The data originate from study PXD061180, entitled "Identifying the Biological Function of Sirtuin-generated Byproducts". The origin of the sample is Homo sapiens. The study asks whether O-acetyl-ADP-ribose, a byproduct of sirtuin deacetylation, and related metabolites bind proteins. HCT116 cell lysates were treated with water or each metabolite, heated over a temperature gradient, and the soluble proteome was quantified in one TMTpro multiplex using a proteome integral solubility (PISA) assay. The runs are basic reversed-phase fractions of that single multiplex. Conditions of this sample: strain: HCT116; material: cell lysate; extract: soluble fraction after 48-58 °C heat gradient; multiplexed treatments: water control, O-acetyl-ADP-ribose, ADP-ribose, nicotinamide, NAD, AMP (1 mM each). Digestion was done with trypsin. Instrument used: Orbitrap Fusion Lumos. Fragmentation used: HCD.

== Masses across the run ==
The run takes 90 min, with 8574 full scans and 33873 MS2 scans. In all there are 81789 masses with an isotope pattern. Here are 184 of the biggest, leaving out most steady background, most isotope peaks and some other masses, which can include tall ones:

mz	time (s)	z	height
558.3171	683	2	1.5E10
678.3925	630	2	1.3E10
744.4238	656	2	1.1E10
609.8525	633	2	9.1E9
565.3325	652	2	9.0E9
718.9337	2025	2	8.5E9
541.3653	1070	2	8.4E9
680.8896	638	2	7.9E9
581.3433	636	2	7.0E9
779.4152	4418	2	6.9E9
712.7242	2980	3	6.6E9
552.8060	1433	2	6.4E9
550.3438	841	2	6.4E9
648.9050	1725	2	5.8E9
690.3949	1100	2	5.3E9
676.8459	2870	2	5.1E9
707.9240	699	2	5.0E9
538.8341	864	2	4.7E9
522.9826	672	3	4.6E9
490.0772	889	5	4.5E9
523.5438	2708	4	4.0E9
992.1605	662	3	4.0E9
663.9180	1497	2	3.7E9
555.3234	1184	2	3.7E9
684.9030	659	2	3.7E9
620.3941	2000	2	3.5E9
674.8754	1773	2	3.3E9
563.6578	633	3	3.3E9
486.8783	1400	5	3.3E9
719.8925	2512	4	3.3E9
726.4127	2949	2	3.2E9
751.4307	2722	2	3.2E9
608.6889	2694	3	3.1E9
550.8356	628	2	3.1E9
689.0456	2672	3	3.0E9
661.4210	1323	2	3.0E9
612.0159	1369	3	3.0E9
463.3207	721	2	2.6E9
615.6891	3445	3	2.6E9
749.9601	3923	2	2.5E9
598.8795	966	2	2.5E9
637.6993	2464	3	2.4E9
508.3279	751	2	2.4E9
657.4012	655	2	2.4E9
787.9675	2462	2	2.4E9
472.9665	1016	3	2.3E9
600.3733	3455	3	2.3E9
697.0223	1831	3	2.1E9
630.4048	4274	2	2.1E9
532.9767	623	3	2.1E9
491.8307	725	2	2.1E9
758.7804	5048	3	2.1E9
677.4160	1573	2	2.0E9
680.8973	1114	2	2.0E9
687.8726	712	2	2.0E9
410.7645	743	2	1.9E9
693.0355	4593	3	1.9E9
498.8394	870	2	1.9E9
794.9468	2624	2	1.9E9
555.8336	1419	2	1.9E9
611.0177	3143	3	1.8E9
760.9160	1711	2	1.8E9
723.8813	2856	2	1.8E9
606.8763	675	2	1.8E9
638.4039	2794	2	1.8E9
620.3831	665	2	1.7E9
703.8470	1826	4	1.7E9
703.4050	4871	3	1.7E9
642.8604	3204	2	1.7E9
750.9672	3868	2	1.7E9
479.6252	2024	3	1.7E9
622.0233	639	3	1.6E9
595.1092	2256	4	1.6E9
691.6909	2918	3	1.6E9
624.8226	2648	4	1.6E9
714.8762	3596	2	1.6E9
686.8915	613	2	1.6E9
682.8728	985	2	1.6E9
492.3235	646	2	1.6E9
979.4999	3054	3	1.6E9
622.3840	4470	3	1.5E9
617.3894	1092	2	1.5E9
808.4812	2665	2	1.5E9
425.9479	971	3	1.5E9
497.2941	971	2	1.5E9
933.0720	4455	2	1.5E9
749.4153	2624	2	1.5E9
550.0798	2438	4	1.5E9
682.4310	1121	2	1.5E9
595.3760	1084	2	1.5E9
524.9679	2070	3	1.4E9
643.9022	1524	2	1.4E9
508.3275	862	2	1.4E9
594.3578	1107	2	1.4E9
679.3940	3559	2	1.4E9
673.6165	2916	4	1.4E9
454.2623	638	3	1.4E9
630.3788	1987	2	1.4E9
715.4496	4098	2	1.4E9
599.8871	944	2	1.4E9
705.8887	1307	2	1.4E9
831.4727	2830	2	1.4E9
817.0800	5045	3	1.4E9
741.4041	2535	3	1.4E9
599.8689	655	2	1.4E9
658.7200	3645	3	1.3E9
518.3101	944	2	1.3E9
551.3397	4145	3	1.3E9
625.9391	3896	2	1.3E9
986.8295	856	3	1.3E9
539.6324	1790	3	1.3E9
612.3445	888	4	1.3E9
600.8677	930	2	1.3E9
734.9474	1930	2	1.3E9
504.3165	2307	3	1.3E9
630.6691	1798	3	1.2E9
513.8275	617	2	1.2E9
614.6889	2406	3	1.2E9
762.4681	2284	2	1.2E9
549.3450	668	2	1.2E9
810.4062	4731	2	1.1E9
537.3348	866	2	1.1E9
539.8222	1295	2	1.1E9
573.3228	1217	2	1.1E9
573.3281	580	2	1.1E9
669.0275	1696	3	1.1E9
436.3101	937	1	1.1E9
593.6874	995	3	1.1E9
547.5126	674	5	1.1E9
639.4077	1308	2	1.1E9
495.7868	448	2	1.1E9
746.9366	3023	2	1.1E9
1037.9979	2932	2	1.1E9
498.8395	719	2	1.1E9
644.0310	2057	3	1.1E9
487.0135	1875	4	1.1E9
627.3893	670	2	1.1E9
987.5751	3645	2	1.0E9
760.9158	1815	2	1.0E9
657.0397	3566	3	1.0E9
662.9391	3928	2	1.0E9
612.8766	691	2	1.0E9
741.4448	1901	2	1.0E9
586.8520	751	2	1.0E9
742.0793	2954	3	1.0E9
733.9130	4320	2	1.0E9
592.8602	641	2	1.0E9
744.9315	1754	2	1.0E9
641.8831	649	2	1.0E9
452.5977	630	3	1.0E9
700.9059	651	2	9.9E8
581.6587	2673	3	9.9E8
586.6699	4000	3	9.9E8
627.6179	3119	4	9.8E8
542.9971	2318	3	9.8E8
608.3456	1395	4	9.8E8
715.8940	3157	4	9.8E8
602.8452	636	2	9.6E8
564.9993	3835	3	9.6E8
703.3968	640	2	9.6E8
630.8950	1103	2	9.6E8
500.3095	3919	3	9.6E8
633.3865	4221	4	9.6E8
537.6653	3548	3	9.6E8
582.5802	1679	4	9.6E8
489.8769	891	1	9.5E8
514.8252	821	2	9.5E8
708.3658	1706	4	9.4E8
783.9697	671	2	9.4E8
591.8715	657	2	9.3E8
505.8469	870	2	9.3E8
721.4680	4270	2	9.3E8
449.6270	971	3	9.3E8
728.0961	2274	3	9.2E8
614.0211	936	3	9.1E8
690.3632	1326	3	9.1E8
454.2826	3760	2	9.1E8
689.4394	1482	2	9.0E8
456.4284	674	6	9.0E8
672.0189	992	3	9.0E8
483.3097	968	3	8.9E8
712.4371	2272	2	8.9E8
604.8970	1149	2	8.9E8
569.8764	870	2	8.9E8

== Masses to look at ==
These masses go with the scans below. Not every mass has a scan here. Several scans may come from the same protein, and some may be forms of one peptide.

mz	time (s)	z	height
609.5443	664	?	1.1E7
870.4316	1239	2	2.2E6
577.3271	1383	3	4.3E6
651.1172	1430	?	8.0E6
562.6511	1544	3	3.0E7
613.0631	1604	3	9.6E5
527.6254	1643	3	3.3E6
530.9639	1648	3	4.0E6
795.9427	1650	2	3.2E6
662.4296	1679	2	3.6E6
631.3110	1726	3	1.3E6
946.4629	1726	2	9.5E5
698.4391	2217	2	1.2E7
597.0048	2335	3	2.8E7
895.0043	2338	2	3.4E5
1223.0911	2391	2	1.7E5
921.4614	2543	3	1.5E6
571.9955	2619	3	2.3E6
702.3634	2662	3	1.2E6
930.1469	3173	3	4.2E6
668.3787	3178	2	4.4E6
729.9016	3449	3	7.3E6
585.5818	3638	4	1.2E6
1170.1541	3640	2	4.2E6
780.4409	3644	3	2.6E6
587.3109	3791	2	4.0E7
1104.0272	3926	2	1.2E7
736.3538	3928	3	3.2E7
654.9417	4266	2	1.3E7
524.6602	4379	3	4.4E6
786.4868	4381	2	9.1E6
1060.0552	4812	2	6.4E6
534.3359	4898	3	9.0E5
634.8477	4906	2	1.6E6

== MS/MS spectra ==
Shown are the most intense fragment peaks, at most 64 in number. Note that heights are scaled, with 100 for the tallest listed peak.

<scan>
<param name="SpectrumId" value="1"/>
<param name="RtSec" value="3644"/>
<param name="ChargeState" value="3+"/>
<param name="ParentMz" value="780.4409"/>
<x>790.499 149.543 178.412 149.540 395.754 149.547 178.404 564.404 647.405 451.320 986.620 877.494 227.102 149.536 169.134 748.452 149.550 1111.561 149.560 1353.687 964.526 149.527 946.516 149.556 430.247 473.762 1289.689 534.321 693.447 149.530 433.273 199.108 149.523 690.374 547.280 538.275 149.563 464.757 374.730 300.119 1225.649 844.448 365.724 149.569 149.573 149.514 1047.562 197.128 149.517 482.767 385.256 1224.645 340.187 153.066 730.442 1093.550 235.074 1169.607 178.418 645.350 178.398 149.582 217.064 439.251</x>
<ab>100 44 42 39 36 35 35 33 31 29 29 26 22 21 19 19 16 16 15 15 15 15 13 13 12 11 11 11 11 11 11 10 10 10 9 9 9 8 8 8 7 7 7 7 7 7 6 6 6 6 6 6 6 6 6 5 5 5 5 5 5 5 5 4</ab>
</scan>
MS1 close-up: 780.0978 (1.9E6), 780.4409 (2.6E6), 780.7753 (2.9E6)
Ion assignments: y1 +K(tmtpro) 451.320 | y2 +L 564.404 | y3 +E 693.447 | y4 +P 790.499 | y4^2+ 395.754 | y6 +PV 986.620 | b1 +(tmtpro)-Q 433.273 | b2 +T 534.321 | b3 +L 647.405 | b4 +T 748.452 | b5 +E 877.494 | b6 +S 964.526 | b7 +M(ox) 1111.561 | b8 +L 1224.645 | b9 +E 1353.687 | b4-H2O 730.442 | b6-H2O 946.516 | b7-CH4SO 1047.562 | b7-H2O 1093.550 | b9-CH4SO 1289.689 | internal-PV-CO 169.134 | internal-PV 197.128 | internal-EP-CO 199.108 | internal-SM(ox)-H2O 217.064 | internal-EP 227.102 | internal-SM(ox) 235.074 | internal-LEP 340.187 | b8 iso1 1225.649
Best candidate: (tmtpro)-QTLTESM(ox)LEPVPELK(tmtpro) (near certain)

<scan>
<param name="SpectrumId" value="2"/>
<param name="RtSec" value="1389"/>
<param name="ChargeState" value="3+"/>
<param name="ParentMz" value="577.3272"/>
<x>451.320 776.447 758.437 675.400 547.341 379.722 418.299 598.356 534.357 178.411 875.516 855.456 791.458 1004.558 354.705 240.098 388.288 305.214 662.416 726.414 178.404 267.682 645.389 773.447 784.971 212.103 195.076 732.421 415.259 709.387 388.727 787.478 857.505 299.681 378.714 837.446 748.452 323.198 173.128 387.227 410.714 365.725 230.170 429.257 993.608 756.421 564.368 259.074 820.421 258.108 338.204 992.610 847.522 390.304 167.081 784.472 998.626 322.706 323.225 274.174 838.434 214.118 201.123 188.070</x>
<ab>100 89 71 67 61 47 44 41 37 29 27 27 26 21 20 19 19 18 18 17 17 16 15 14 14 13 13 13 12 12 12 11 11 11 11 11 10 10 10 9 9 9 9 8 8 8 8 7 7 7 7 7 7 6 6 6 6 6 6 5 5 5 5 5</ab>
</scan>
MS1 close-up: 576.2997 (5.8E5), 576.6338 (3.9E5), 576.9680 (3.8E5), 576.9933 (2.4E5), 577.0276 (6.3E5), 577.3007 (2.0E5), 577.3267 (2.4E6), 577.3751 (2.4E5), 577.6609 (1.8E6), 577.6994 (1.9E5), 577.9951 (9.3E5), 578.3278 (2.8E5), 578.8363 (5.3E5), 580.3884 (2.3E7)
Ion assignments: y1 +K(tmtpro) 451.320 | y2 +M(ox) 598.356 | y2^2+ 299.681 | y3 +Q 726.414 | y4 +E 855.456 | b1 +(tmtpro)-L 418.299 | b2 +E 547.341 | b3 +Q 675.400 | b4 +T 776.447 | b5 +V 875.516 | b6 +E 1004.558 | y2-CH4SO 534.357 | y2-CH4SO^2+ 267.682 | y3-CH4SO 662.416 | y3-NH3 709.387 | y4-CH4SO 791.458 | y4-H2O 837.446 | y4-NH3 838.434 | b4-H2O 758.437 | b5-H2O 857.505 | a1 390.304 | a4 748.452 | a5 847.522 | internal-TV-CO 173.128 | internal-TV 201.123 | internal-EQ-H2O 240.098 | internal-EQ 258.108 | cleaved tag 305.214
Best candidate: (tmtpro)-LEQTVEQM(ox)K(tmtpro) (near certain)

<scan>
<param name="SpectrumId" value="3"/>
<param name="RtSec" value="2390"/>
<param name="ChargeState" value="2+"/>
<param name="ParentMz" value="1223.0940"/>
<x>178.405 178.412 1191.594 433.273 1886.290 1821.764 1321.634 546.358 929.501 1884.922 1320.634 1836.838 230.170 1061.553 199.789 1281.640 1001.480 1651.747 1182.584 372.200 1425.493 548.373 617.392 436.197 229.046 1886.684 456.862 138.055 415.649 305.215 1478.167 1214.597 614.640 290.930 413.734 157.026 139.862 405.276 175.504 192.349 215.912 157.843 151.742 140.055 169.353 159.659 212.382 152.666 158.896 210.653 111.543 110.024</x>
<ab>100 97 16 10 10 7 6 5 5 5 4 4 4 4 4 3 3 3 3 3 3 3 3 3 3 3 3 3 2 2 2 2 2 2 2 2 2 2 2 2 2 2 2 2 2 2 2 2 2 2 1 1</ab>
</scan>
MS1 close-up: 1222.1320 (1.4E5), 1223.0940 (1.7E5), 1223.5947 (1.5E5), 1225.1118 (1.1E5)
Ion assignments: y3 +M(ox)NR 436.197 | b1 +(tmtpro)-Q 433.273 | b2 +I 546.358 | b3 +A 617.392 | b7 1061.553 | b9 +GY 1281.640 | y3-CH4SO 372.200 | y8-CH4SO 1001.480 | y11-CH4SO 1320.634 | b6-NH3 929.501 | a1 405.276 | cleaved tag 305.215 | y11-CH4SO iso1 1321.634
Best candidate: (tmtpro)-QIANSQDGYVWQVTDM(ox)NR (very likely)

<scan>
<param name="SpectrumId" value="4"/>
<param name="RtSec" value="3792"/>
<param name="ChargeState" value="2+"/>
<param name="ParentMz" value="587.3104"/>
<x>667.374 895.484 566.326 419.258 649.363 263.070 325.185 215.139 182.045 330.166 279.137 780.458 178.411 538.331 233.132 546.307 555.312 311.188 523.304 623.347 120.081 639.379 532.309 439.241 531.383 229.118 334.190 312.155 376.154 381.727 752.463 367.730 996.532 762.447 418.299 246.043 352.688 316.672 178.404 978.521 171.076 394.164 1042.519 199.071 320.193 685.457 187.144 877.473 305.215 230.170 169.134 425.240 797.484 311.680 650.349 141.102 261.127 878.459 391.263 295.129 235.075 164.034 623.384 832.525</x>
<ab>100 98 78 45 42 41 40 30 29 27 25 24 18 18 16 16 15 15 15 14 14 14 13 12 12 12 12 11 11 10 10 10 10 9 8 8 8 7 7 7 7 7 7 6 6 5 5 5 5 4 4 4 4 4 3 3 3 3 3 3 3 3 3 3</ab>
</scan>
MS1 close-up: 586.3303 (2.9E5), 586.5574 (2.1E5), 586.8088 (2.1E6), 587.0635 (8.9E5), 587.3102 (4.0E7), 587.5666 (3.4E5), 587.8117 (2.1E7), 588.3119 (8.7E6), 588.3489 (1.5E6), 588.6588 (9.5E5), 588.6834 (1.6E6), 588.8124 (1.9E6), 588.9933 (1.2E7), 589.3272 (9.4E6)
Ion assignments: y2 +M(ox)I 279.137 | y3 +D 394.164 | b1 +(tmtpro)-N 419.258 | b2 +F 566.326 | b3 +T 667.374 | b4 +L 780.458 | b5 +D 895.484 | b6 +M(ox) 1042.519 | y2-CH4SO 215.139 | y2-H2O 261.127 | y3-CH4SO 330.166 | y3-H2O 376.154 | b3-H2O 649.363 | b3-NH3 650.349 | b4-H2O 762.447 | b5-H2O 877.473 | b5-NH3 878.459 | b6-CH4SO 978.521 | a1 391.263 | a2 538.331 | a3 639.379 | a4 752.463 | parent-CH4SO^2+ 555.312 | internal-LD 229.118 | internal-DM(ox)-CO 235.075 | internal-DM(ox) 263.070 | imm F 120.081 | cleaved tag 305.215
Best candidate: (tmtpro)-NFTLDM(ox)I (near certain)

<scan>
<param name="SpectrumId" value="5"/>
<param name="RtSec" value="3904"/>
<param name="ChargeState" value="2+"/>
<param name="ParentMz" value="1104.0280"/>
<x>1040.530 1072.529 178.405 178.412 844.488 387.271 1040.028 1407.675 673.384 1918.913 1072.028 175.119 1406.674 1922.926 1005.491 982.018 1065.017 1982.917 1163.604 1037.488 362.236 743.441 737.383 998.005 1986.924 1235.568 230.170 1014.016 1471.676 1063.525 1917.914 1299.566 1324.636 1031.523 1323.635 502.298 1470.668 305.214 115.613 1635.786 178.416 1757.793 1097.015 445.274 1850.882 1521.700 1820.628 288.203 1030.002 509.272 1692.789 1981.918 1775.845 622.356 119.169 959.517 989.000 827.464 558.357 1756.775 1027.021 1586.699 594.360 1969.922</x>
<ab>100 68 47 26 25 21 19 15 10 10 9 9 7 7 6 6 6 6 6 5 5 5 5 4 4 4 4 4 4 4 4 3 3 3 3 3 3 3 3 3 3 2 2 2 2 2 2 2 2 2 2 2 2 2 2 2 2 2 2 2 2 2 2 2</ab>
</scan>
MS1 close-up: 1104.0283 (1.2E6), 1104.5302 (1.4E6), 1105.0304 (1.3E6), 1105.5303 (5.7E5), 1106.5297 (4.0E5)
Ion assignments: y1 +R 175.119 | y2 +I 288.203 | y3 +V 387.271 | y4 +D 502.298 | y7 +GAL 743.441 | y8 +T 844.488 | y9 +D 959.517 | y11 +GF 1163.604 | y12 +C(cam) 1323.635 | y13 +M(ox) 1470.668 | b1 +(tmtpro)-G 362.236 | b2 +M(ox) 509.272 | b3 +L 622.356 | b4 +D 737.383 | y8-NH3 827.464 | y13-CH4SO 1406.674 | y14-CH4SO 1521.700 | b2-CH4SO 445.274 | b3-CH4SO 558.357 | b4-CH4SO 673.384 | b9-CH4SO 1299.566 | b14-CH4SO 1756.775 | a3 594.360 | parent-CH4SO^2+ 1072.028 | cleaved tag 305.214 | y12 iso1 1324.636 | y13 iso1 1471.676 | b14-CH4SO iso1 1757.793
Best candidate: (tmtpro)-GM(ox)LDM(ox)C(cam)GFDTGALDVIR (near certain)

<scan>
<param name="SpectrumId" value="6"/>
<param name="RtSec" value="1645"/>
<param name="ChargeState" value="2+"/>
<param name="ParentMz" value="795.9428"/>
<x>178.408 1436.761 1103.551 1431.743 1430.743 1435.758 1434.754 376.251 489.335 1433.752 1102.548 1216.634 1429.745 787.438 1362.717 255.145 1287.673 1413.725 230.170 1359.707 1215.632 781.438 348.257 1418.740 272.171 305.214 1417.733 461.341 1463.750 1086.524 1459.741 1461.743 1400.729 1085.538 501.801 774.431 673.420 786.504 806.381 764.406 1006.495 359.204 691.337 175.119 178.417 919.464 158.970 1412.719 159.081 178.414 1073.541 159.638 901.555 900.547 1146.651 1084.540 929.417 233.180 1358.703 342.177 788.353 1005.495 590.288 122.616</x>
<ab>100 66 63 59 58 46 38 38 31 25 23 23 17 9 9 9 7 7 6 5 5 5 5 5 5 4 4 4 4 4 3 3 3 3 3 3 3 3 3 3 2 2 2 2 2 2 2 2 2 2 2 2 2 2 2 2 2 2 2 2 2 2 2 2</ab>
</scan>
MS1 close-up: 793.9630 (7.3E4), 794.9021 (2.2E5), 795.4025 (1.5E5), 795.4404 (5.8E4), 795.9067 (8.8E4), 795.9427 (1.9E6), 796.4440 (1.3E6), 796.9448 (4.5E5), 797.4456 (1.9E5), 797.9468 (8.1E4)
Ion assignments: y1 +R 175.119 | y2 +P 272.171 | y3 +S 359.204 | y6 +GSS 590.288 | y7 +T 691.337 | y10 +SLN 1005.495 | y11 +P 1102.548 | y12 +L 1215.632 | b1 +(tmtpro)-A 376.251 | b2 +L 489.335 | b4 +PS 673.420 | b5 +L 786.504 | b6 +N 900.547 | y2-NH3 255.145 | y3-NH3 342.177 | y8-NH3 788.353 | y11-H2O 1084.540 | a1 348.257 | a2 461.341 | cleaved tag 305.214 | b6 iso1 901.555
Best candidate: (tmtpro)-ALPSLNTGSSSPR (near certain)

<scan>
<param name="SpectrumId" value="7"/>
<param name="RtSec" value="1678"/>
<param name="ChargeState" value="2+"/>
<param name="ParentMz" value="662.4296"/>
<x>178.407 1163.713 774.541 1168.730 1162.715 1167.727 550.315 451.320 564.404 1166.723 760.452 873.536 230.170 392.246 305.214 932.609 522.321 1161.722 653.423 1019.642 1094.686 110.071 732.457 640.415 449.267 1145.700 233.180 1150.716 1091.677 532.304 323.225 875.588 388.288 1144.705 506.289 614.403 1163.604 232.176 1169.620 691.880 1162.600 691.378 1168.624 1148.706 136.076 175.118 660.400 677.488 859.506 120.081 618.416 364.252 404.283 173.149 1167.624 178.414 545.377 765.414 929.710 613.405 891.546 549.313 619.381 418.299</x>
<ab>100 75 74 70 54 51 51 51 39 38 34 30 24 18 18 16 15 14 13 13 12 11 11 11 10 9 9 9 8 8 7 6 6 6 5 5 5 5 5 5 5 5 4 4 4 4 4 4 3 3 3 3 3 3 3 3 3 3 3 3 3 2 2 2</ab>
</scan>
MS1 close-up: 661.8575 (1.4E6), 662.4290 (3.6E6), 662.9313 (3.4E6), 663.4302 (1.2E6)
Ion assignments: y1 +K(tmtpro) 451.320 | y2 +L 564.404 | y3 +I 677.488 | y4 +P 774.541 | y5 +T 875.588 | y6 +G 932.609 | b1 +(tmtpro)-S 392.246 | b2 +G 449.267 | b3 +T 550.315 | b5 +PI 760.452 | b6 +L 873.536 | b3-H2O 532.304 | a1 364.252 | a3 522.321 | a5 732.457 | parent-H2O^2+ 653.423 | cleaved tag 305.214
Best candidate: (tmtpro)-SGTPILK(tmtpro) (near certain)

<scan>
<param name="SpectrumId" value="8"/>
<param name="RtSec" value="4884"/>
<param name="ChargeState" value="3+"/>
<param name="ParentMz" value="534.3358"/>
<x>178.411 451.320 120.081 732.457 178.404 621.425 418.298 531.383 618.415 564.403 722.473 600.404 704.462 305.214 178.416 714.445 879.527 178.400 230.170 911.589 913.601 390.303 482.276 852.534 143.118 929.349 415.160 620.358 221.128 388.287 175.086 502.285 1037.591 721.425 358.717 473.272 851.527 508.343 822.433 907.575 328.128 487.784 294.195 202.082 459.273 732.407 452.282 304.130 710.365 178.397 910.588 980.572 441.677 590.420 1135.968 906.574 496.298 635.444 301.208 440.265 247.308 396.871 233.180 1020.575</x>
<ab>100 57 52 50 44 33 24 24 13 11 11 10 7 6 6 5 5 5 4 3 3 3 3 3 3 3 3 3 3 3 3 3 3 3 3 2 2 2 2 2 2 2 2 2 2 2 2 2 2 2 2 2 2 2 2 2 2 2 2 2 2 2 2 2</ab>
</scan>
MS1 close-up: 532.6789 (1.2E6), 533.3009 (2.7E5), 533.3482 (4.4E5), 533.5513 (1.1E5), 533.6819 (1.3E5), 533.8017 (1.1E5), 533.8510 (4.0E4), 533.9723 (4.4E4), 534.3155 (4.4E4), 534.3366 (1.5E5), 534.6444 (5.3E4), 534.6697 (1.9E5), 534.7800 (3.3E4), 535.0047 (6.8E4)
Ion assignments: y1 +K(tmtpro) 451.320 | y2 +L 564.403 | y3 +G 621.425 | y4 +T 722.473 | b1 +(tmtpro)-L 418.298 | b2 +L 531.383 | b3 +S 618.415 | b4 +N 732.457 | b5 +F 879.527 | b6 +T 980.572 | b7 +G 1037.591 | y4-H2O 704.462 | y5-H2O 851.527 | b3-H2O 600.404 | b4-H2O 714.445 | b7-NH3 1020.575 | a1 390.303 | a3 590.420 | internal-SN 202.082 | imm F 120.081 | cleaved tag 305.214
Best candidate: (tmtpro)-LLSNFTGLK(tmtpro) (near certain)

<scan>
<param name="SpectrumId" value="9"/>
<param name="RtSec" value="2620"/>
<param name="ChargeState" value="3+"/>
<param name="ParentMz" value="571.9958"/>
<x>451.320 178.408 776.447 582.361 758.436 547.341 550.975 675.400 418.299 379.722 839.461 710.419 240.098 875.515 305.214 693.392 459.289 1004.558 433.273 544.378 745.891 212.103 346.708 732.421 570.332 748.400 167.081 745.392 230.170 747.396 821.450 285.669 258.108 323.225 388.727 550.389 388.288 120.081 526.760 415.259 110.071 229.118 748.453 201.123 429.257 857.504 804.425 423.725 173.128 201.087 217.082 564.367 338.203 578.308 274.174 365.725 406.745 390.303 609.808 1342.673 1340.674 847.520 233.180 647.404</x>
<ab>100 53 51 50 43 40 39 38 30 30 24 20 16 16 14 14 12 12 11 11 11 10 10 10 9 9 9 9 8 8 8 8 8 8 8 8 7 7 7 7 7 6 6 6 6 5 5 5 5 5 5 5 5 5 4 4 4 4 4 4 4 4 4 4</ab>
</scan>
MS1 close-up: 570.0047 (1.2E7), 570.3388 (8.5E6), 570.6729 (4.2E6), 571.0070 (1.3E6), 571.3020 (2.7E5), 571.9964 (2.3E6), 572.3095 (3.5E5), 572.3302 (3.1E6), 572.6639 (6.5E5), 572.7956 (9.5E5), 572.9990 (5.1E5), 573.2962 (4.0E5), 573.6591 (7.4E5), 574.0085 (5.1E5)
Against scan 2, this peptide measures about 15.99 Da lighter. The peaks in common include scan 2's b1, b2, b3, b4, b5, b6 and y1. Moved by the same mass: that scan's y2 to 582.361, y3 to 710.419, y4 to 839.461.
Ion assignments: y1 +K(tmtpro) 451.320 | y2 +M 582.361 | y3 +Q 710.419 | y4 +E 839.461 | b1 +(tmtpro)-L 418.299 | b2 +E 547.341 | b3 +Q 675.400 | b4 +T 776.447 | b5 +V 875.515 | b6 +E 1004.558 | y3-NH3 693.392 | y4-H2O 821.450 | b4-H2O 758.436 | b5-H2O 857.504 | a1 390.303 | a3 647.404 | a4 748.453 | a5 847.520 | internal-TV-CO 173.128 | internal-TV 201.123 | internal-VE 229.118 | internal-EQ-H2O 240.098 | internal-EQ 258.108 | cleaved tag 305.214
Best candidate: (tmtpro)-LEQTVEQMK(tmtpro) (near certain)

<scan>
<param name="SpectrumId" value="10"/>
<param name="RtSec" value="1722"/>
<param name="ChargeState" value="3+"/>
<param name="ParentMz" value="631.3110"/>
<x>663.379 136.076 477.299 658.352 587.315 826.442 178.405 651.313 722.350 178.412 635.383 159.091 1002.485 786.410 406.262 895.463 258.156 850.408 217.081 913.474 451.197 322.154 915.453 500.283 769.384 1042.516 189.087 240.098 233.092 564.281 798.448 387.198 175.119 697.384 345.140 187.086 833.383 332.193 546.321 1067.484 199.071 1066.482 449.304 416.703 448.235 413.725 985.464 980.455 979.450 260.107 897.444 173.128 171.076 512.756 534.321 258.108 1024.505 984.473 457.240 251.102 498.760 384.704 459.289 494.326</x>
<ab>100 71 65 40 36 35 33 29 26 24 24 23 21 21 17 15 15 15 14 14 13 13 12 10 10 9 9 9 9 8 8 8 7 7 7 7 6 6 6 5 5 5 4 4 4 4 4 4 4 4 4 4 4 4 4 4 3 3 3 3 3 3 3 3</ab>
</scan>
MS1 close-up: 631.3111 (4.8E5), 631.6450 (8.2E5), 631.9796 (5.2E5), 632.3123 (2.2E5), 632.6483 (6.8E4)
Ion assignments: y1 +R 175.119 | y2 +M(ox) 322.154 | y3 +E 451.197 | y4 +L 564.281 | y5 +S 651.313 | y6 +A 722.350 | y7 +Q 850.408 | y8 +E 979.450 | y9 +S 1066.482 | b1 +(tmtpro)-T 406.262 | b2 +A 477.299 | b3 +W 663.379 | b4 +Y 826.442 | b5 +S 913.474 | b6 +E 1042.516 | y2-CH4SO 258.156 | y3-CH4SO 387.198 | y4-CH4SO 500.283 | y5-CH4SO 587.315 | y6-CH4SO 658.352 | y7-CH4SO 786.410 | y7-NH3 833.383 | y7-H2O^2+ 416.703 | y8-CH4SO 915.453 | y9-CH4SO 1002.485 | b2-H2O 459.289 | b5-H2O 895.463 | b6-H2O 1024.505 | a2 449.304 | a3 635.383 | a4 798.448 | internal-SE-CO 189.087 | internal-SE-H2O 199.071 | internal-SE 217.081 | internal-YS-H2O 233.092 | internal-EQ-H2O 240.098 | internal-YS 251.102 | internal-EQ 258.108 | internal-SEQ 345.140 | imm Y 136.076 | imm W 159.091 | y8 iso1 980.455 | y9 iso1 1067.484
Best candidate: (tmtpro)-TAWYSEQASLEM(ox)R (near certain)

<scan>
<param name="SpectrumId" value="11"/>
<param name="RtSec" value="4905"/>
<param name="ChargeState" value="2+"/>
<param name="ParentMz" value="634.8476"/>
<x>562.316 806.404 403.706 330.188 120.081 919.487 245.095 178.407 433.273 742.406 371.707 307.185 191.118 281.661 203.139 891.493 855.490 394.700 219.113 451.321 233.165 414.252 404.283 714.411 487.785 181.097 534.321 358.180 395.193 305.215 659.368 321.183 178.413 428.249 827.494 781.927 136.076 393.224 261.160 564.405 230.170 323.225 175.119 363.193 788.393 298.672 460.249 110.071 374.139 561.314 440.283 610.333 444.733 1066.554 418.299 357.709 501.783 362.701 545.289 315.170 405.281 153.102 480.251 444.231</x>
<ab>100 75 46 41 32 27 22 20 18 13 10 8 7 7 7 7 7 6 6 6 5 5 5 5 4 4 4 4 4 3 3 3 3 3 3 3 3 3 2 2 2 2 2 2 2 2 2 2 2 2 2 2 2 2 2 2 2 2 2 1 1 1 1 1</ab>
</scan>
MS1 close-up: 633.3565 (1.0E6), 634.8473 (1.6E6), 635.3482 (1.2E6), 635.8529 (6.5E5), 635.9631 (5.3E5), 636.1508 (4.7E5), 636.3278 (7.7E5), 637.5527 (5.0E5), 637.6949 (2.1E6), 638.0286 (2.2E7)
Ion assignments: y2 +AL 203.139 | y5 +M(ox)LF 610.333 | b1 +(tmtpro)-Q 433.273 | b2 +E 562.316 | b3 +P 659.368 | b4 +M(ox) 806.404 | b5 +L 919.487 | b6 +F 1066.554 | b2-NH3 545.289 | b4-CH4SO 742.406 | b4-H2O 788.393 | b5-CH4SO 855.490 | a1 405.281 | a2 534.321 | a5 891.493 | internal-FA-CO 191.118 | internal-FA 219.113 | internal-LF-CO 233.165 | internal-PM(ox) 245.095 | internal-LF 261.160 | internal-PM(ox)L 358.180 | internal-EPM(ox) 374.139 | imm F 120.081 | cleaved tag 305.215
Best candidate: (tmtpro)-QEPM(ox)LFAL (near certain)

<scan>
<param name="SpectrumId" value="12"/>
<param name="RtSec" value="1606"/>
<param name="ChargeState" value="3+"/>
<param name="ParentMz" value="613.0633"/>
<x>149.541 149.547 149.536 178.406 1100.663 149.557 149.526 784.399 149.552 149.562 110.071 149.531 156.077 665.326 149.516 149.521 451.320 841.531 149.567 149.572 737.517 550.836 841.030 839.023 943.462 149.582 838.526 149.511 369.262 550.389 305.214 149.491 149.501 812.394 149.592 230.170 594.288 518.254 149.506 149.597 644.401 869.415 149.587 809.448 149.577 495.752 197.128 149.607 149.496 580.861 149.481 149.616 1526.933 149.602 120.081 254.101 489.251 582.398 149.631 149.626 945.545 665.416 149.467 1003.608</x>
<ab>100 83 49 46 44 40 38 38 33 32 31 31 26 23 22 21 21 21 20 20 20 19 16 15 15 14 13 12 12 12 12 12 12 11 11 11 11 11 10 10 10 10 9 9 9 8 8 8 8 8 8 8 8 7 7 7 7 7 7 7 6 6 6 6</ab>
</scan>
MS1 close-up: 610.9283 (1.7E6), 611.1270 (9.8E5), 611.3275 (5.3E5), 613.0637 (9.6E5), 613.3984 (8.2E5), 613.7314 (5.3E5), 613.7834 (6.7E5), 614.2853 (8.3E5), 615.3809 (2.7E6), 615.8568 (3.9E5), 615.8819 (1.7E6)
Ion assignments: y1 +K(tmtpro) 451.320 | y2 +V 550.389 | y3 +D 665.416 | y6 +PLQ 1003.608 | y7 +P 1100.663 | y7^2+ 550.836 | b1 +(tmtpro)-K(tmtpro) 737.517 | b1^2+ 369.262 | b6^2+ 644.401 | cleaved tag 305.214
Best candidate: (tmtpro)-K(tmtpro)PPLQDVK(tmtpro) (very likely)

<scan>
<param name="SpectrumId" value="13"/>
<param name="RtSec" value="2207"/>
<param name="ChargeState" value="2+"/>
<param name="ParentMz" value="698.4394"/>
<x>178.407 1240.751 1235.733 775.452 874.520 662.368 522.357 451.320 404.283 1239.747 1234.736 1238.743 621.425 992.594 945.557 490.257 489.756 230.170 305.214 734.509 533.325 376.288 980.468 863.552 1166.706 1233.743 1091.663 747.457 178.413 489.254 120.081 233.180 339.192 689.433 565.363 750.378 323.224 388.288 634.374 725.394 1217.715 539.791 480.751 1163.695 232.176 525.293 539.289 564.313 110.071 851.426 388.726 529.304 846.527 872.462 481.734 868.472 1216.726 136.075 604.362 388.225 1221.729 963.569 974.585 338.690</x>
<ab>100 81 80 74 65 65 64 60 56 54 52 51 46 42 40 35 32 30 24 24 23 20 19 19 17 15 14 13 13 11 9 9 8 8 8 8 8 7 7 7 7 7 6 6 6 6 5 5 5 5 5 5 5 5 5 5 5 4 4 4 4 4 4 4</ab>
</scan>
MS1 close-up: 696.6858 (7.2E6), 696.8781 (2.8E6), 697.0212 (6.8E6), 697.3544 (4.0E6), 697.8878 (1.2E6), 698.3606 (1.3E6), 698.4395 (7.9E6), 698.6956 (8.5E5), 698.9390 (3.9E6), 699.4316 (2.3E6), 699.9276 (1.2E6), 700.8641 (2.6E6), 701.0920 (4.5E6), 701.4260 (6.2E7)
Ion assignments: y1 +K(tmtpro) 451.320 | y2 +A 522.357 | y3 +V 621.425 | y4 +I 734.509 | y5 +E 863.552 | y6 +E 992.594 | b1 +(tmtpro)-V 404.283 | b2 +E 533.325 | b3 +E 662.368 | b4 +I 775.452 | b5 +V 874.520 | b6 +A 945.557 | y5-NH3 846.527 | y6-H2O 974.585 | a1 376.288 | a3 634.374 | a4 747.457 | parent-H2O^2+ 689.433 | cleaved tag 305.214
Best candidate: (tmtpro)-VEEIVAK(tmtpro) (very likely) or (tmtpro)-VEELVAK(tmtpro) (long shot)
Leucine and isoleucine cannot be told apart here.

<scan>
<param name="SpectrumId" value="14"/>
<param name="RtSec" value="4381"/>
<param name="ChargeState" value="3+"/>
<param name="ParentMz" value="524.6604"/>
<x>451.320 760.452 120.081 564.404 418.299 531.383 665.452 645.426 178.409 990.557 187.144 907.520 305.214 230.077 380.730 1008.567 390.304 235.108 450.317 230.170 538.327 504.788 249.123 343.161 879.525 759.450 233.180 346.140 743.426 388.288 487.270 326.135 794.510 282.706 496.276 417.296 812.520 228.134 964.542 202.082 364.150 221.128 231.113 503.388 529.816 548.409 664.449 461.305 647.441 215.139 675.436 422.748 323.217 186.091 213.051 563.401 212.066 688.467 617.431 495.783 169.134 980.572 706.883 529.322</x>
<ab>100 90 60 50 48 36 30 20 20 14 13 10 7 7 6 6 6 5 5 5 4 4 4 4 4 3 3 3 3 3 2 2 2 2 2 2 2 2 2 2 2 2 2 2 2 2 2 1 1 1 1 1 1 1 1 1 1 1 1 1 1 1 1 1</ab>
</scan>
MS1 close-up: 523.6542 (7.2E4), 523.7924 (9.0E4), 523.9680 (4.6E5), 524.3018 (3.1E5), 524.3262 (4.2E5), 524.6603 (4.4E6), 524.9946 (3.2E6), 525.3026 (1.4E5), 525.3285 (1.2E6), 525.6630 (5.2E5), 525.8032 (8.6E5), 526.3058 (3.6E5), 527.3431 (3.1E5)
Ion assignments: y1 +K(tmtpro) 451.320 | y2 +I 564.404 | y2^2+ 282.706 | y3 +T 665.452 | y4 +F 812.520 | b1 +(tmtpro)-L 418.299 | b2 +I 531.383 | b3 +N 645.426 | b4 +D 760.452 | b5 +F 907.520 | b6 +T 1008.567 | y3-H2O 647.441 | y4-H2O 794.510 | b4-NH3 743.426 | b6-H2O 990.557 | a1 390.304 | a2 503.388 | a3 617.431 | a5 879.525 | a6 980.572 | internal-TI-CO 187.144 | internal-ND-CO 202.082 | internal-TI 215.139 | internal-FT-CO 221.128 | internal-IN 228.134 | internal-ND 230.077 | internal-FT-H2O 231.113 | internal-FT 249.123 | internal-IND 343.161 | internal-DFT-H2O 346.140 | internal-DFT 364.150 | imm F 120.081 | cleaved tag 305.214
Best candidate: (tmtpro)-LINDFTIK(tmtpro) (near certain)

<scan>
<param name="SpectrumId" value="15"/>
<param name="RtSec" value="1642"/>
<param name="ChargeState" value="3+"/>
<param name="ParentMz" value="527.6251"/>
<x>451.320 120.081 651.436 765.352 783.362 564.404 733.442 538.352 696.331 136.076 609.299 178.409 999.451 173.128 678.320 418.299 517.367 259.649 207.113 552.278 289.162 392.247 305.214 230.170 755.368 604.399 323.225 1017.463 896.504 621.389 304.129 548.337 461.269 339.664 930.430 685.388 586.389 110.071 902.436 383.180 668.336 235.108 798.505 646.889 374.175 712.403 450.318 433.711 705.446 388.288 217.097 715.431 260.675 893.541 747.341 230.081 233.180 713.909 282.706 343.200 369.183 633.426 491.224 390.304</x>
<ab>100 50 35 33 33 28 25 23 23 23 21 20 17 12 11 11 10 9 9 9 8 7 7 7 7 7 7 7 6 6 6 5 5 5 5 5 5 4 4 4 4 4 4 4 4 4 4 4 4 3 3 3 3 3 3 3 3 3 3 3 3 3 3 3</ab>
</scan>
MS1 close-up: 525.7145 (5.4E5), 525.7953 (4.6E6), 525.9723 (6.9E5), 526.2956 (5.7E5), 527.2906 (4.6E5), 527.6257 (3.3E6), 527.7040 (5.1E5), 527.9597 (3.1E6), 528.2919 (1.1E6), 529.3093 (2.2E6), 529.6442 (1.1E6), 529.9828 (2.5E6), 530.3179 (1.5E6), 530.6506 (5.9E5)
Ion assignments: y1 +K(tmtpro) 451.320 | y2 +I 564.404 | y2^2+ 282.706 | y3 +S 651.436 | y4 +F 798.505 | b1 +(tmtpro)-S 392.247 | b2 +C(cam) 552.278 | b3 +G 609.299 | b4 +S 696.331 | b5 +S 783.362 | b6 +F 930.430 | b7 +S 1017.463 | y3-H2O 633.426 | b4-H2O 678.320 | b5-H2O 765.352 | b7-H2O 999.451 | a4 668.336 | a5 755.368 | a6 902.436 | internal-SF-CO 207.113 | internal-SF-H2O 217.097 | internal-SF 235.108 | imm F 120.081 | cleaved tag 305.214
Best candidate: (tmtpro)-SC(cam)GSSFSIK(tmtpro) (near certain)

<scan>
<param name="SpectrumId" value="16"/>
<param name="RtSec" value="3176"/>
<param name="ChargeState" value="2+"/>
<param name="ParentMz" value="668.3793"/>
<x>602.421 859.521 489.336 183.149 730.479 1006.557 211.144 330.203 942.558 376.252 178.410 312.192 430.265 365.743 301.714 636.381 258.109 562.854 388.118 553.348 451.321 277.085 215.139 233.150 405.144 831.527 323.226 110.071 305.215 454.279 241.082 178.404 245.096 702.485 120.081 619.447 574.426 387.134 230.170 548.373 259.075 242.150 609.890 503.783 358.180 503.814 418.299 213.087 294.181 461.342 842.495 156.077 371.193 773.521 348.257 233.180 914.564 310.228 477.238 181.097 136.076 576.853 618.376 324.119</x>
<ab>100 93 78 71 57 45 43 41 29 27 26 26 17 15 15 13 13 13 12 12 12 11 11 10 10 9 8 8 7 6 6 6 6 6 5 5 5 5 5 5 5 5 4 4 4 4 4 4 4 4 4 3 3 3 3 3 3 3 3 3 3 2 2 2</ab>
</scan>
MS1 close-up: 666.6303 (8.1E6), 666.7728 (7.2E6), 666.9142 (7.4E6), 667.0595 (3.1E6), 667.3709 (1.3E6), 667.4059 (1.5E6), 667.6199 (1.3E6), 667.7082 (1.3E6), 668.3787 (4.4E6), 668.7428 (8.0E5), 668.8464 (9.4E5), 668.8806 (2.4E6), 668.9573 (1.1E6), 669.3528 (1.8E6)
Ion assignments: y2 +LT 233.150 | y3 +P 330.203 | y4 +M(ox) 477.238 | b1 +(tmtpro)-A 376.252 | b2 +L 489.336 | b3 +L 602.421 | b4 +Q 730.479 | b5 +E 859.521 | b6 +M(ox) 1006.557 | y2-H2O 215.139 | y3-H2O 312.192 | b5-NH3 842.495 | b6-CH4SO 942.558 | a1 348.257 | a2 461.342 | a3 574.426 | a4 702.485 | a5 831.527 | parent-CH4SO^2+ 636.381 | internal-PL-CO 183.149 | internal-PL 211.144 | internal-LQ 242.150 | internal-M(ox)P 245.096 | internal-QE 258.109 | internal-EM(ox)-H2O 259.075 | internal-EM(ox) 277.085 | internal-M(ox)PL 358.180 | internal-LQE 371.193 | internal-QEM(ox)-H2O 387.134 | internal-QEM(ox) 405.144 | cleaved tag 305.215
Best candidate: (tmtpro)-ALLQEM(ox)PLT (near certain)

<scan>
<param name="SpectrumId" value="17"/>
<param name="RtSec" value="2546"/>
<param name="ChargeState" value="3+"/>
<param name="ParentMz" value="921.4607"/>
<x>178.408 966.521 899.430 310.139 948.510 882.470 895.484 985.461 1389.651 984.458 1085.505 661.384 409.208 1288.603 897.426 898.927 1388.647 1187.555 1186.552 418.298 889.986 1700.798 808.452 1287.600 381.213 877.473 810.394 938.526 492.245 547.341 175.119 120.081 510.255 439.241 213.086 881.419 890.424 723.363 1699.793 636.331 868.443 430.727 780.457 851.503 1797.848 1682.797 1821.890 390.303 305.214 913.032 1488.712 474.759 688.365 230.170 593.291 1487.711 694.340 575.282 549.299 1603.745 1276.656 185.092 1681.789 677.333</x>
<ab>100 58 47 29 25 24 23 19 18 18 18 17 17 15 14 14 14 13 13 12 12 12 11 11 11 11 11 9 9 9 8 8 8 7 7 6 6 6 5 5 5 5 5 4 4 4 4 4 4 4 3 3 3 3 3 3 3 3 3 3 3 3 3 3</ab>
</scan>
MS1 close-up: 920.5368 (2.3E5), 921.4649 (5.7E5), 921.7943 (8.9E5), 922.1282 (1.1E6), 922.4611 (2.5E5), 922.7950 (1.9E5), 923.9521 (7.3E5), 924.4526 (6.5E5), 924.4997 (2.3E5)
Ion assignments: y1 +R 175.119 | y5 549.299 | y6 +S 636.331 | y7 +S 723.363 | y8 +S 810.394 | y9 +S 897.426 | y10 +S 984.458 | y11 +T 1085.505 | y12 +T 1186.552 | y13 +T 1287.600 | y14 +T 1388.647 | y15 +V 1487.711 | y17 +PD 1699.793 | y18^2+ +P 898.927 | b1 +(tmtpro)-I 418.298 | b2 +E 547.341 | b3 +N 661.384 | b4 +F 808.452 | b5 +S 895.484 | b6 +A 966.521 | y17-H2O 1681.789 | b5-H2O 877.473 | b6-H2O 948.510 | a1 390.303 | a4 780.457 | a6 938.526 | internal-PD-CO 185.092 | internal-PD 213.086 | internal-PPD 310.139 | internal-PPDV 409.208 | internal-PPDVT 510.255 | imm F 120.081 | cleaved tag 305.214 | y10 iso1 985.461 | y12 iso1 1187.555 | y13 iso1 1288.603 | y14 iso1 1389.651 | y15 iso1 1488.712 | y17-H2O iso1 1682.797
Best candidate: (tmtpro)-IENFSAPPDVTTTTSSSSSSSSIR (near certain)

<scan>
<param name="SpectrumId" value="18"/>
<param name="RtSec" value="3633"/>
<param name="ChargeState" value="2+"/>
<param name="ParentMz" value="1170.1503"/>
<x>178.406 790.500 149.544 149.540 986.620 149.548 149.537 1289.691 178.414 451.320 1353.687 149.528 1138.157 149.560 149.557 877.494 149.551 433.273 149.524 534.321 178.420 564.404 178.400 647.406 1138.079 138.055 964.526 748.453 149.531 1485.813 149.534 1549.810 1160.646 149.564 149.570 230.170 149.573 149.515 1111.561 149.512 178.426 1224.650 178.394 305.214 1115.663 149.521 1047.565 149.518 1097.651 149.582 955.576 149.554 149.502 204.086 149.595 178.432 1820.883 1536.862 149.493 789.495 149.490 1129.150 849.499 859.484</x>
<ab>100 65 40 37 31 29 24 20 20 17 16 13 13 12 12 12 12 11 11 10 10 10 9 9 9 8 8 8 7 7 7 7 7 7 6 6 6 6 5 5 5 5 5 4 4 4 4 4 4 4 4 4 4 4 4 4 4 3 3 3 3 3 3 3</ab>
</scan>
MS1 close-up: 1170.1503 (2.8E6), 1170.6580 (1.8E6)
The same neutral mass as scan 1, in a different charge state and at about the same time. Shared peaks include scan 1's b6, b7, b8, b9, y1, y2, y4 and y6.
Ion assignments: y1 +K(tmtpro) 451.320 | y2 +L 564.404 | y4 +PE 790.500 | y6 +PV 986.620 | y7 +E 1115.663 | b1 +(tmtpro)-Q 433.273 | b2 +T 534.321 | b3 +L 647.406 | b4 +T 748.453 | b5 +E 877.494 | b6 +S 964.526 | b7 +M(ox) 1111.561 | b8 +L 1224.650 | b9 +E 1353.687 | b11 +PV 1549.810 | y7-H2O 1097.651 | b5-H2O 859.484 | b7-CH4SO 1047.565 | b8-CH4SO 1160.646 | b9-CH4SO 1289.691 | b11-CH4SO 1485.813 | a5 849.499 | parent-CH4SO^2+ 1138.157 | cleaved tag 305.214
Best candidate: (tmtpro)-QTLTESM(ox)LEPVPELK(tmtpro) (near certain)

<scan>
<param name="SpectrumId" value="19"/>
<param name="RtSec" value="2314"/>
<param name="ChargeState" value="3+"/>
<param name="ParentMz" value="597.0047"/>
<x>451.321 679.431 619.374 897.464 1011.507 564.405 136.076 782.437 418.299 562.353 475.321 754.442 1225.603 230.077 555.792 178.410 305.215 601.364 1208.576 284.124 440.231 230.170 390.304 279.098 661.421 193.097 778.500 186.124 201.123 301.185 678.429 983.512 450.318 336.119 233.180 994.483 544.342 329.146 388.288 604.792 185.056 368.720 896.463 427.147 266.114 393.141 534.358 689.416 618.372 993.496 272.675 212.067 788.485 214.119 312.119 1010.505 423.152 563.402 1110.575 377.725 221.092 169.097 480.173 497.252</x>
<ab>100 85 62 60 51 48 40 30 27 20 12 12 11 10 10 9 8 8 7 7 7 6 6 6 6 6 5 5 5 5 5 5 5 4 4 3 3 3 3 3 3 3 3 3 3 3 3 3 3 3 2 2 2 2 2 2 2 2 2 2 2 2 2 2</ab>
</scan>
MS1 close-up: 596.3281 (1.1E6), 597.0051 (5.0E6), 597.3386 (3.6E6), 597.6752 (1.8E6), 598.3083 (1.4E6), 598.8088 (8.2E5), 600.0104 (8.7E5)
Ion assignments: y1 +K(tmtpro) 451.321 | y2 +I 564.405 | y3 +D 679.431 | y4 +V 778.500 | b1 +(tmtpro)-I 418.299 | b2 +G 475.321 | b3 +S 562.353 | b4 +G 619.374 | b5 +Y 782.437 | b6 +D 897.464 | b7 +N 1011.507 | b8 +V 1110.575 | b9 +D 1225.603 | y3-H2O 661.421 | b3-H2O 544.342 | b4-H2O 601.364 | b7-H2O 993.496 | b7-NH3 994.483 | b9-NH3 1208.576 | a1 390.304 | a3 534.358 | a5 754.442 | a7 983.512 | internal-NV-CO 186.124 | internal-GY-CO 193.097 | internal-NV 214.119 | internal-GY 221.092 | internal-DN 230.077 | internal-YD 279.098 | internal-DNV 329.146 | internal-GYD 336.119 | internal-YDN 393.141 | internal-SGYD 423.152 | imm Y 136.076 | cleaved tag 305.215
Best candidate: (tmtpro)-IGSGYDNVDIK(tmtpro) (near certain)

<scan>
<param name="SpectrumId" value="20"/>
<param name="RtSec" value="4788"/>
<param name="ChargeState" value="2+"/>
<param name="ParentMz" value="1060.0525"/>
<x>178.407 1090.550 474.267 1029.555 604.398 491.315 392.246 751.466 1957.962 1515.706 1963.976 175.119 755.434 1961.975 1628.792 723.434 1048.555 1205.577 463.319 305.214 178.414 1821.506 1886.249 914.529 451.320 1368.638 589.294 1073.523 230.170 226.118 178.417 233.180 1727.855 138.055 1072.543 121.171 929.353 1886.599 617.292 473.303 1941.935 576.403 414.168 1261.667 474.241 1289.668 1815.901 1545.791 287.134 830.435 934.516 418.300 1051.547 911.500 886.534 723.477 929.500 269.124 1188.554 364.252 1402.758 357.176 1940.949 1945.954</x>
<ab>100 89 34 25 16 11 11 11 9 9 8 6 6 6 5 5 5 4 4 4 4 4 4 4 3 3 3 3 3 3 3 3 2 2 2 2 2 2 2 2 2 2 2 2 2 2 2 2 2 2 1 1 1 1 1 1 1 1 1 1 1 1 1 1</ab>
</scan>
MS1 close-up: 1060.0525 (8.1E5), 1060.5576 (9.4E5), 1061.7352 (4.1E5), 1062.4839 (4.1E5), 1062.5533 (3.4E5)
Ion assignments: y1 +R 175.119 | y4 +GIE 474.267 | y5 +D 589.294 | y7 +LQ 830.435 | y9 +PY 1090.550 | y10 +D 1205.577 | y11 +Y 1368.638 | y12 +F 1515.706 | y13 +I 1628.792 | y14 +V 1727.855 | b1 +(tmtpro)-S 392.246 | b2 +V 491.315 | b3 +I 604.398 | b4 +F 751.466 | b5 +Y 914.529 | b6 +D 1029.555 | b8 +PY 1289.668 | b9 +L 1402.758 | y2-NH3 287.134 | y9-H2O 1072.543 | y9-NH3 1073.523 | y10-NH3 1188.554 | b2-H2O 473.303 | a1 364.252 | a2 463.319 | a3 576.403 | a5 886.534 | parent-NH3^2+ 1051.547 | internal-LQD 357.176 | internal-PYLQD 617.292 | cleaved tag 305.214
Best candidate: (tmtpro)-SVIFYDPYLQDGIER (near certain)

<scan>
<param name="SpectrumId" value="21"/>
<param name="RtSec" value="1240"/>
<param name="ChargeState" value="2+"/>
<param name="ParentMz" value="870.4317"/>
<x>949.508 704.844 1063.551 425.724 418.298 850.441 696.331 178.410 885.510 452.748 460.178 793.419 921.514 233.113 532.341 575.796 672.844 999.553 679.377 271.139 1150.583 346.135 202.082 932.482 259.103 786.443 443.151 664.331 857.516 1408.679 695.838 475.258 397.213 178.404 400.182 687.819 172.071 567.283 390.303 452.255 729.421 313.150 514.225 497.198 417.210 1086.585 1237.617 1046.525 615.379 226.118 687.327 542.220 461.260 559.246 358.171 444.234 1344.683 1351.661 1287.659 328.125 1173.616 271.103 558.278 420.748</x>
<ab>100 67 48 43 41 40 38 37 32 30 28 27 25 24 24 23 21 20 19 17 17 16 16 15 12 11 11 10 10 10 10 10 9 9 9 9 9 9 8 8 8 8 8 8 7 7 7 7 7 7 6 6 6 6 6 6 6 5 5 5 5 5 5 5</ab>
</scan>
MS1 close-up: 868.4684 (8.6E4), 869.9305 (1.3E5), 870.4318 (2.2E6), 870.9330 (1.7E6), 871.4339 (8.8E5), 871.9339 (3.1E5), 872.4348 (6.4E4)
Ion assignments: y2 +VD 233.113 | b1 +(tmtpro)-I 418.298 | b2 +N 532.341 | b3 +M(ox) 679.377 | b4 +N 793.419 | b5 +G 850.441 | b6 +V 949.508 | b7 +N 1063.551 | b8 +S 1150.583 | b9 +S 1237.617 | b10 +N 1351.661 | b11 +G 1408.679 | b3-CH4SO 615.379 | b4-CH4SO 729.421 | b5-CH4SO 786.443 | b6-CH4SO 885.510 | b6-NH3 932.482 | b7-CH4SO 999.553 | b7-NH3 1046.525 | b8-CH4SO 1086.585 | b9-CH4SO 1173.616 | b10-CH4SO 1287.659 | b11-CH4SO 1344.683 | a1 390.303 | a6 921.514 | internal-SNG 259.103 | internal-NGV 271.139 | internal-SSNG 346.135 | internal-GVNS 358.171
Best candidate: (tmtpro)-INM(ox)NGVNSSNGVVD (near certain)

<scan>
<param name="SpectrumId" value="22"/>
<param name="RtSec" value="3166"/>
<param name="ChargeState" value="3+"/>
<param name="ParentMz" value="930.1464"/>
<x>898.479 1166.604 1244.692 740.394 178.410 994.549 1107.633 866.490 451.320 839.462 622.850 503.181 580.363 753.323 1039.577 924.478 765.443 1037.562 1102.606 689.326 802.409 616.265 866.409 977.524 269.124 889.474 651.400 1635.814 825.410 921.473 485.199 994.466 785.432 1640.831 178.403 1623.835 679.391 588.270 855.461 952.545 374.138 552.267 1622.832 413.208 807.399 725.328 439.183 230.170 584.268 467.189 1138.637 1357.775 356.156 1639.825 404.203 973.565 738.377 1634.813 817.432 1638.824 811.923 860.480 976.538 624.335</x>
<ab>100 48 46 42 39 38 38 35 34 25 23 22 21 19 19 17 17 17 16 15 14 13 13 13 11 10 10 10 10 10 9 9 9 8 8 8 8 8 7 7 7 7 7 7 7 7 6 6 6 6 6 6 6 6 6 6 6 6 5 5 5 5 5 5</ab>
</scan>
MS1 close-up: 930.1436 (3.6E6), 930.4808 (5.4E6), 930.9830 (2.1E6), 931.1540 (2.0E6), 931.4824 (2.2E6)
Ion assignments: y1 +K(tmtpro) 451.320 | y2 +E 580.363 | y3 +C(cam) 740.394 | y4 +V 839.462 | y5 +L 952.545 | y6 +S 1039.577 | y7 +V 1138.637 | y12 1622.832 | y12^2+ 811.923 | b3 +(tmtpro)-M(ox)TA 624.335 | b4 +N 738.377 | b5 +S 825.410 | b6 +V 924.478 | b7 +L 1037.562 | b8 +E 1166.604 | b5-H2O 807.399 | b6-CH4SO 860.480 | b7-CH4SO 973.565 | b8-CH4SO 1102.606 | internal-PGN 269.124 | internal-PGNS 356.156 | internal-PGNSE 485.199 | internal-PGNSEV 584.268 | y12 iso1 1623.835
Best candidate: (tmtpro)-M(ox)TANSVLEPGNSEVSLVC(cam)EK(tmtpro) (near certain)

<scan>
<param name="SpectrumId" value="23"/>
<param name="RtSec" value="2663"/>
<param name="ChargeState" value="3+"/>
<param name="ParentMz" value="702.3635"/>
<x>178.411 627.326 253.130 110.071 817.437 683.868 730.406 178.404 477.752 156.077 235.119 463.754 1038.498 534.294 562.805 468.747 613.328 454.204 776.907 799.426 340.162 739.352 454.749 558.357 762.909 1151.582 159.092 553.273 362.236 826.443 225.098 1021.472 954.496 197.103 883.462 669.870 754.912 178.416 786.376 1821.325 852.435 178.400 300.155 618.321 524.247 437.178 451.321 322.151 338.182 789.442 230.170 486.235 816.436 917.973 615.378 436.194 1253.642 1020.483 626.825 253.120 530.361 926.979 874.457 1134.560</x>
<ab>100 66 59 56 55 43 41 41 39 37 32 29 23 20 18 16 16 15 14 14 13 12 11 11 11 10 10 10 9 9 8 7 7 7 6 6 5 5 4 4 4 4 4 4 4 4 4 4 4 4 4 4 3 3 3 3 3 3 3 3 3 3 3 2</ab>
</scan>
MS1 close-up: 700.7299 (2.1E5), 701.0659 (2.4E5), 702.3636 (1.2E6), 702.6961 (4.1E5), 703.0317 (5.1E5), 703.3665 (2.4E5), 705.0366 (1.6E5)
Ion assignments: y1 +H 156.077 | y2 +P 253.130 | y3 +S 340.162 | y4 +N 454.204 | y5 +V 553.273 | y6 +W 739.352 | y7 +I 852.435 | y9 +GE 1038.498 | y10 +L 1151.582 | b1 +(tmtpro)-G 362.236 | b3 +PV 558.357 | b4 +G 615.378 | b5 +D 730.406 | b6 +S 817.437 | b7 +H 954.496 | b7^2+ 477.752 | b8^2+ +L 534.294 | b9^2+ +G 562.805 | b10 +E 1253.642 | b10^2+ 627.326 | b11^2+ +I 683.868 | b12^2+ +W 776.907 | b13^2+ +V 826.443 | b14^2+ +N 883.462 | b15^2+ +S 926.979 | y2-H2O 235.119 | y3-H2O 322.151 | y4-H2O 436.194 | y4-NH3 437.178 | y9-H2O 1020.483 | y9-NH3 1021.472 | y10-NH3 1134.560 | b6-H2O 799.426 | b7-H2O^2+ 468.747 | b10-H2O^2+ 618.321 | b14-H2O^2+ 874.457 | b15-H2O^2+ 917.973 | a3 530.361 | a6 789.442 | internal-SH-CO 197.103 | internal-SH 225.098 | internal-LGE 300.155 | internal-SHL 338.182 | internal-GEIW 486.235 | imm H 110.071 | imm W 159.092
Best candidate: (tmtpro)-GPVGDSHLGEIWVNSPH (near certain)

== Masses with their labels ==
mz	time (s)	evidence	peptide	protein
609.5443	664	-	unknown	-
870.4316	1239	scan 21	(tmtpro)-INM(ox)NGVNSSNGVVD	UBE2V1
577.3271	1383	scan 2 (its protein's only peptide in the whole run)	(tmtpro)-LEQTVEQM(ox)K(tmtpro)	CALCOCO2 (rests on one peptide)
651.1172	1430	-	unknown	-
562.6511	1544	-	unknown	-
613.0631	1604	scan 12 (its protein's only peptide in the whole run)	(tmtpro)-K(tmtpro)PPLQDVK(tmtpro)	TMEM201 (rests on one peptide)
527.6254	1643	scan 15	(tmtpro)-SC(cam)GSSFSIK(tmtpro)	ISCA2
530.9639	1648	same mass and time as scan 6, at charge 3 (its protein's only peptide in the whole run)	(tmtpro)-ALPSLNTGSSSPR	TRAFD1 (rests on one peptide)
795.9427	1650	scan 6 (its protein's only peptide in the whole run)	(tmtpro)-ALPSLNTGSSSPR	TRAFD1 (rests on one peptide)
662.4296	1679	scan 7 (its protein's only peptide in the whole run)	(tmtpro)-SGTPILK(tmtpro)	STK35 (rests on one peptide)
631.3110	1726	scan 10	(tmtpro)-TAWYSEQASLEM(ox)R	CTBP2
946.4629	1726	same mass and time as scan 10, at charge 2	(tmtpro)-TAWYSEQASLEM(ox)R	CTBP2
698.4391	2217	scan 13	(tmtpro)-VEEIVAK(tmtpro)	UBE4B (or a close relative)
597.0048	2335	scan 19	(tmtpro)-IGSGYDNVDIK(tmtpro)	CTBP2
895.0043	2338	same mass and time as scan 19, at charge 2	(tmtpro)-IGSGYDNVDIK(tmtpro)	CTBP2
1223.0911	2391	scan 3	(tmtpro)-QIANSQDGYVWQVTDM(ox)NR	RO60
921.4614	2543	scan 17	(tmtpro)-IENFSAPPDVTTTTSSSSSSSSIR	DIP2B
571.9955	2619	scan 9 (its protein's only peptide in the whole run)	(tmtpro)-LEQTVEQMK(tmtpro)	CALCOCO2 (rests on one peptide)
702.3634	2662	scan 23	(tmtpro)-GPVGDSHLGEIWVNSPH	DIP2B
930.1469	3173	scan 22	(tmtpro)-M(ox)TANSVLEPGNSEVSLVC(cam)EK(tmtpro)	RO60
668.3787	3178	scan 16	(tmtpro)-ALLQEM(ox)PLT	RO60
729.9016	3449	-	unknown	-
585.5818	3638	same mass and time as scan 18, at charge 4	(tmtpro)-QTLTESM(ox)LEPVPELK(tmtpro)	UBE4B
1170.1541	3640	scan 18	(tmtpro)-QTLTESM(ox)LEPVPELK(tmtpro)	UBE4B
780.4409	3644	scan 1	(tmtpro)-QTLTESM(ox)LEPVPELK(tmtpro)	UBE4B
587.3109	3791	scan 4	(tmtpro)-NFTLDM(ox)I	RO60
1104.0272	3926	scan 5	(tmtpro)-GM(ox)LDM(ox)C(cam)GFDTGALDVIR	RO60
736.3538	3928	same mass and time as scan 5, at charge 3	(tmtpro)-GM(ox)LDM(ox)C(cam)GFDTGALDVIR	RO60
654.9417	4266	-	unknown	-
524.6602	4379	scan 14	(tmtpro)-LINDFTIK(tmtpro)	CTBP2
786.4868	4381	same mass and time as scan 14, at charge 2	(tmtpro)-LINDFTIK(tmtpro)	CTBP2
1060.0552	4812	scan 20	(tmtpro)-SVIFYDPYLQDGIER	CTBP2
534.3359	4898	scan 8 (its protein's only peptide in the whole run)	(tmtpro)-LLSNFTGLK(tmtpro)	OGFOD1 (rests on one peptide)
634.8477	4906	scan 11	(tmtpro)-QEPM(ox)LFAL	RO60

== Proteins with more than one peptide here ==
- Scans 1, 13 and 18: 2 peptides of Ubiquitin conjugation factor E4 B (UBE4B, O95155). These scans cover residues 1211-1217 and 1273-1287 of its 1302 residues. 1 of the peptides could also come from a close relative.
- Scans 3, 4, 5, 11, 16 and 22: 6 peptides of RNA-binding protein RO60 (RO60, P10155). These scans cover residues 15-32, 89-96, 271-279, 288-307 and 515-538 of its 538 residues.
- Scans 10, 14, 19 and 20: 4 peptides of C-terminal-binding protein 2 (CTBP2, P56545). These scans cover residues 104-114, 205-219, 252-259 and 322-334 of its 445 residues.
- Scans 17 and 23: 2 peptides of Disco-interacting protein 2 homolog B (DIP2B, Q9P265). These scans cover residues 213-236 and 1383-1399 of its 1576 residues.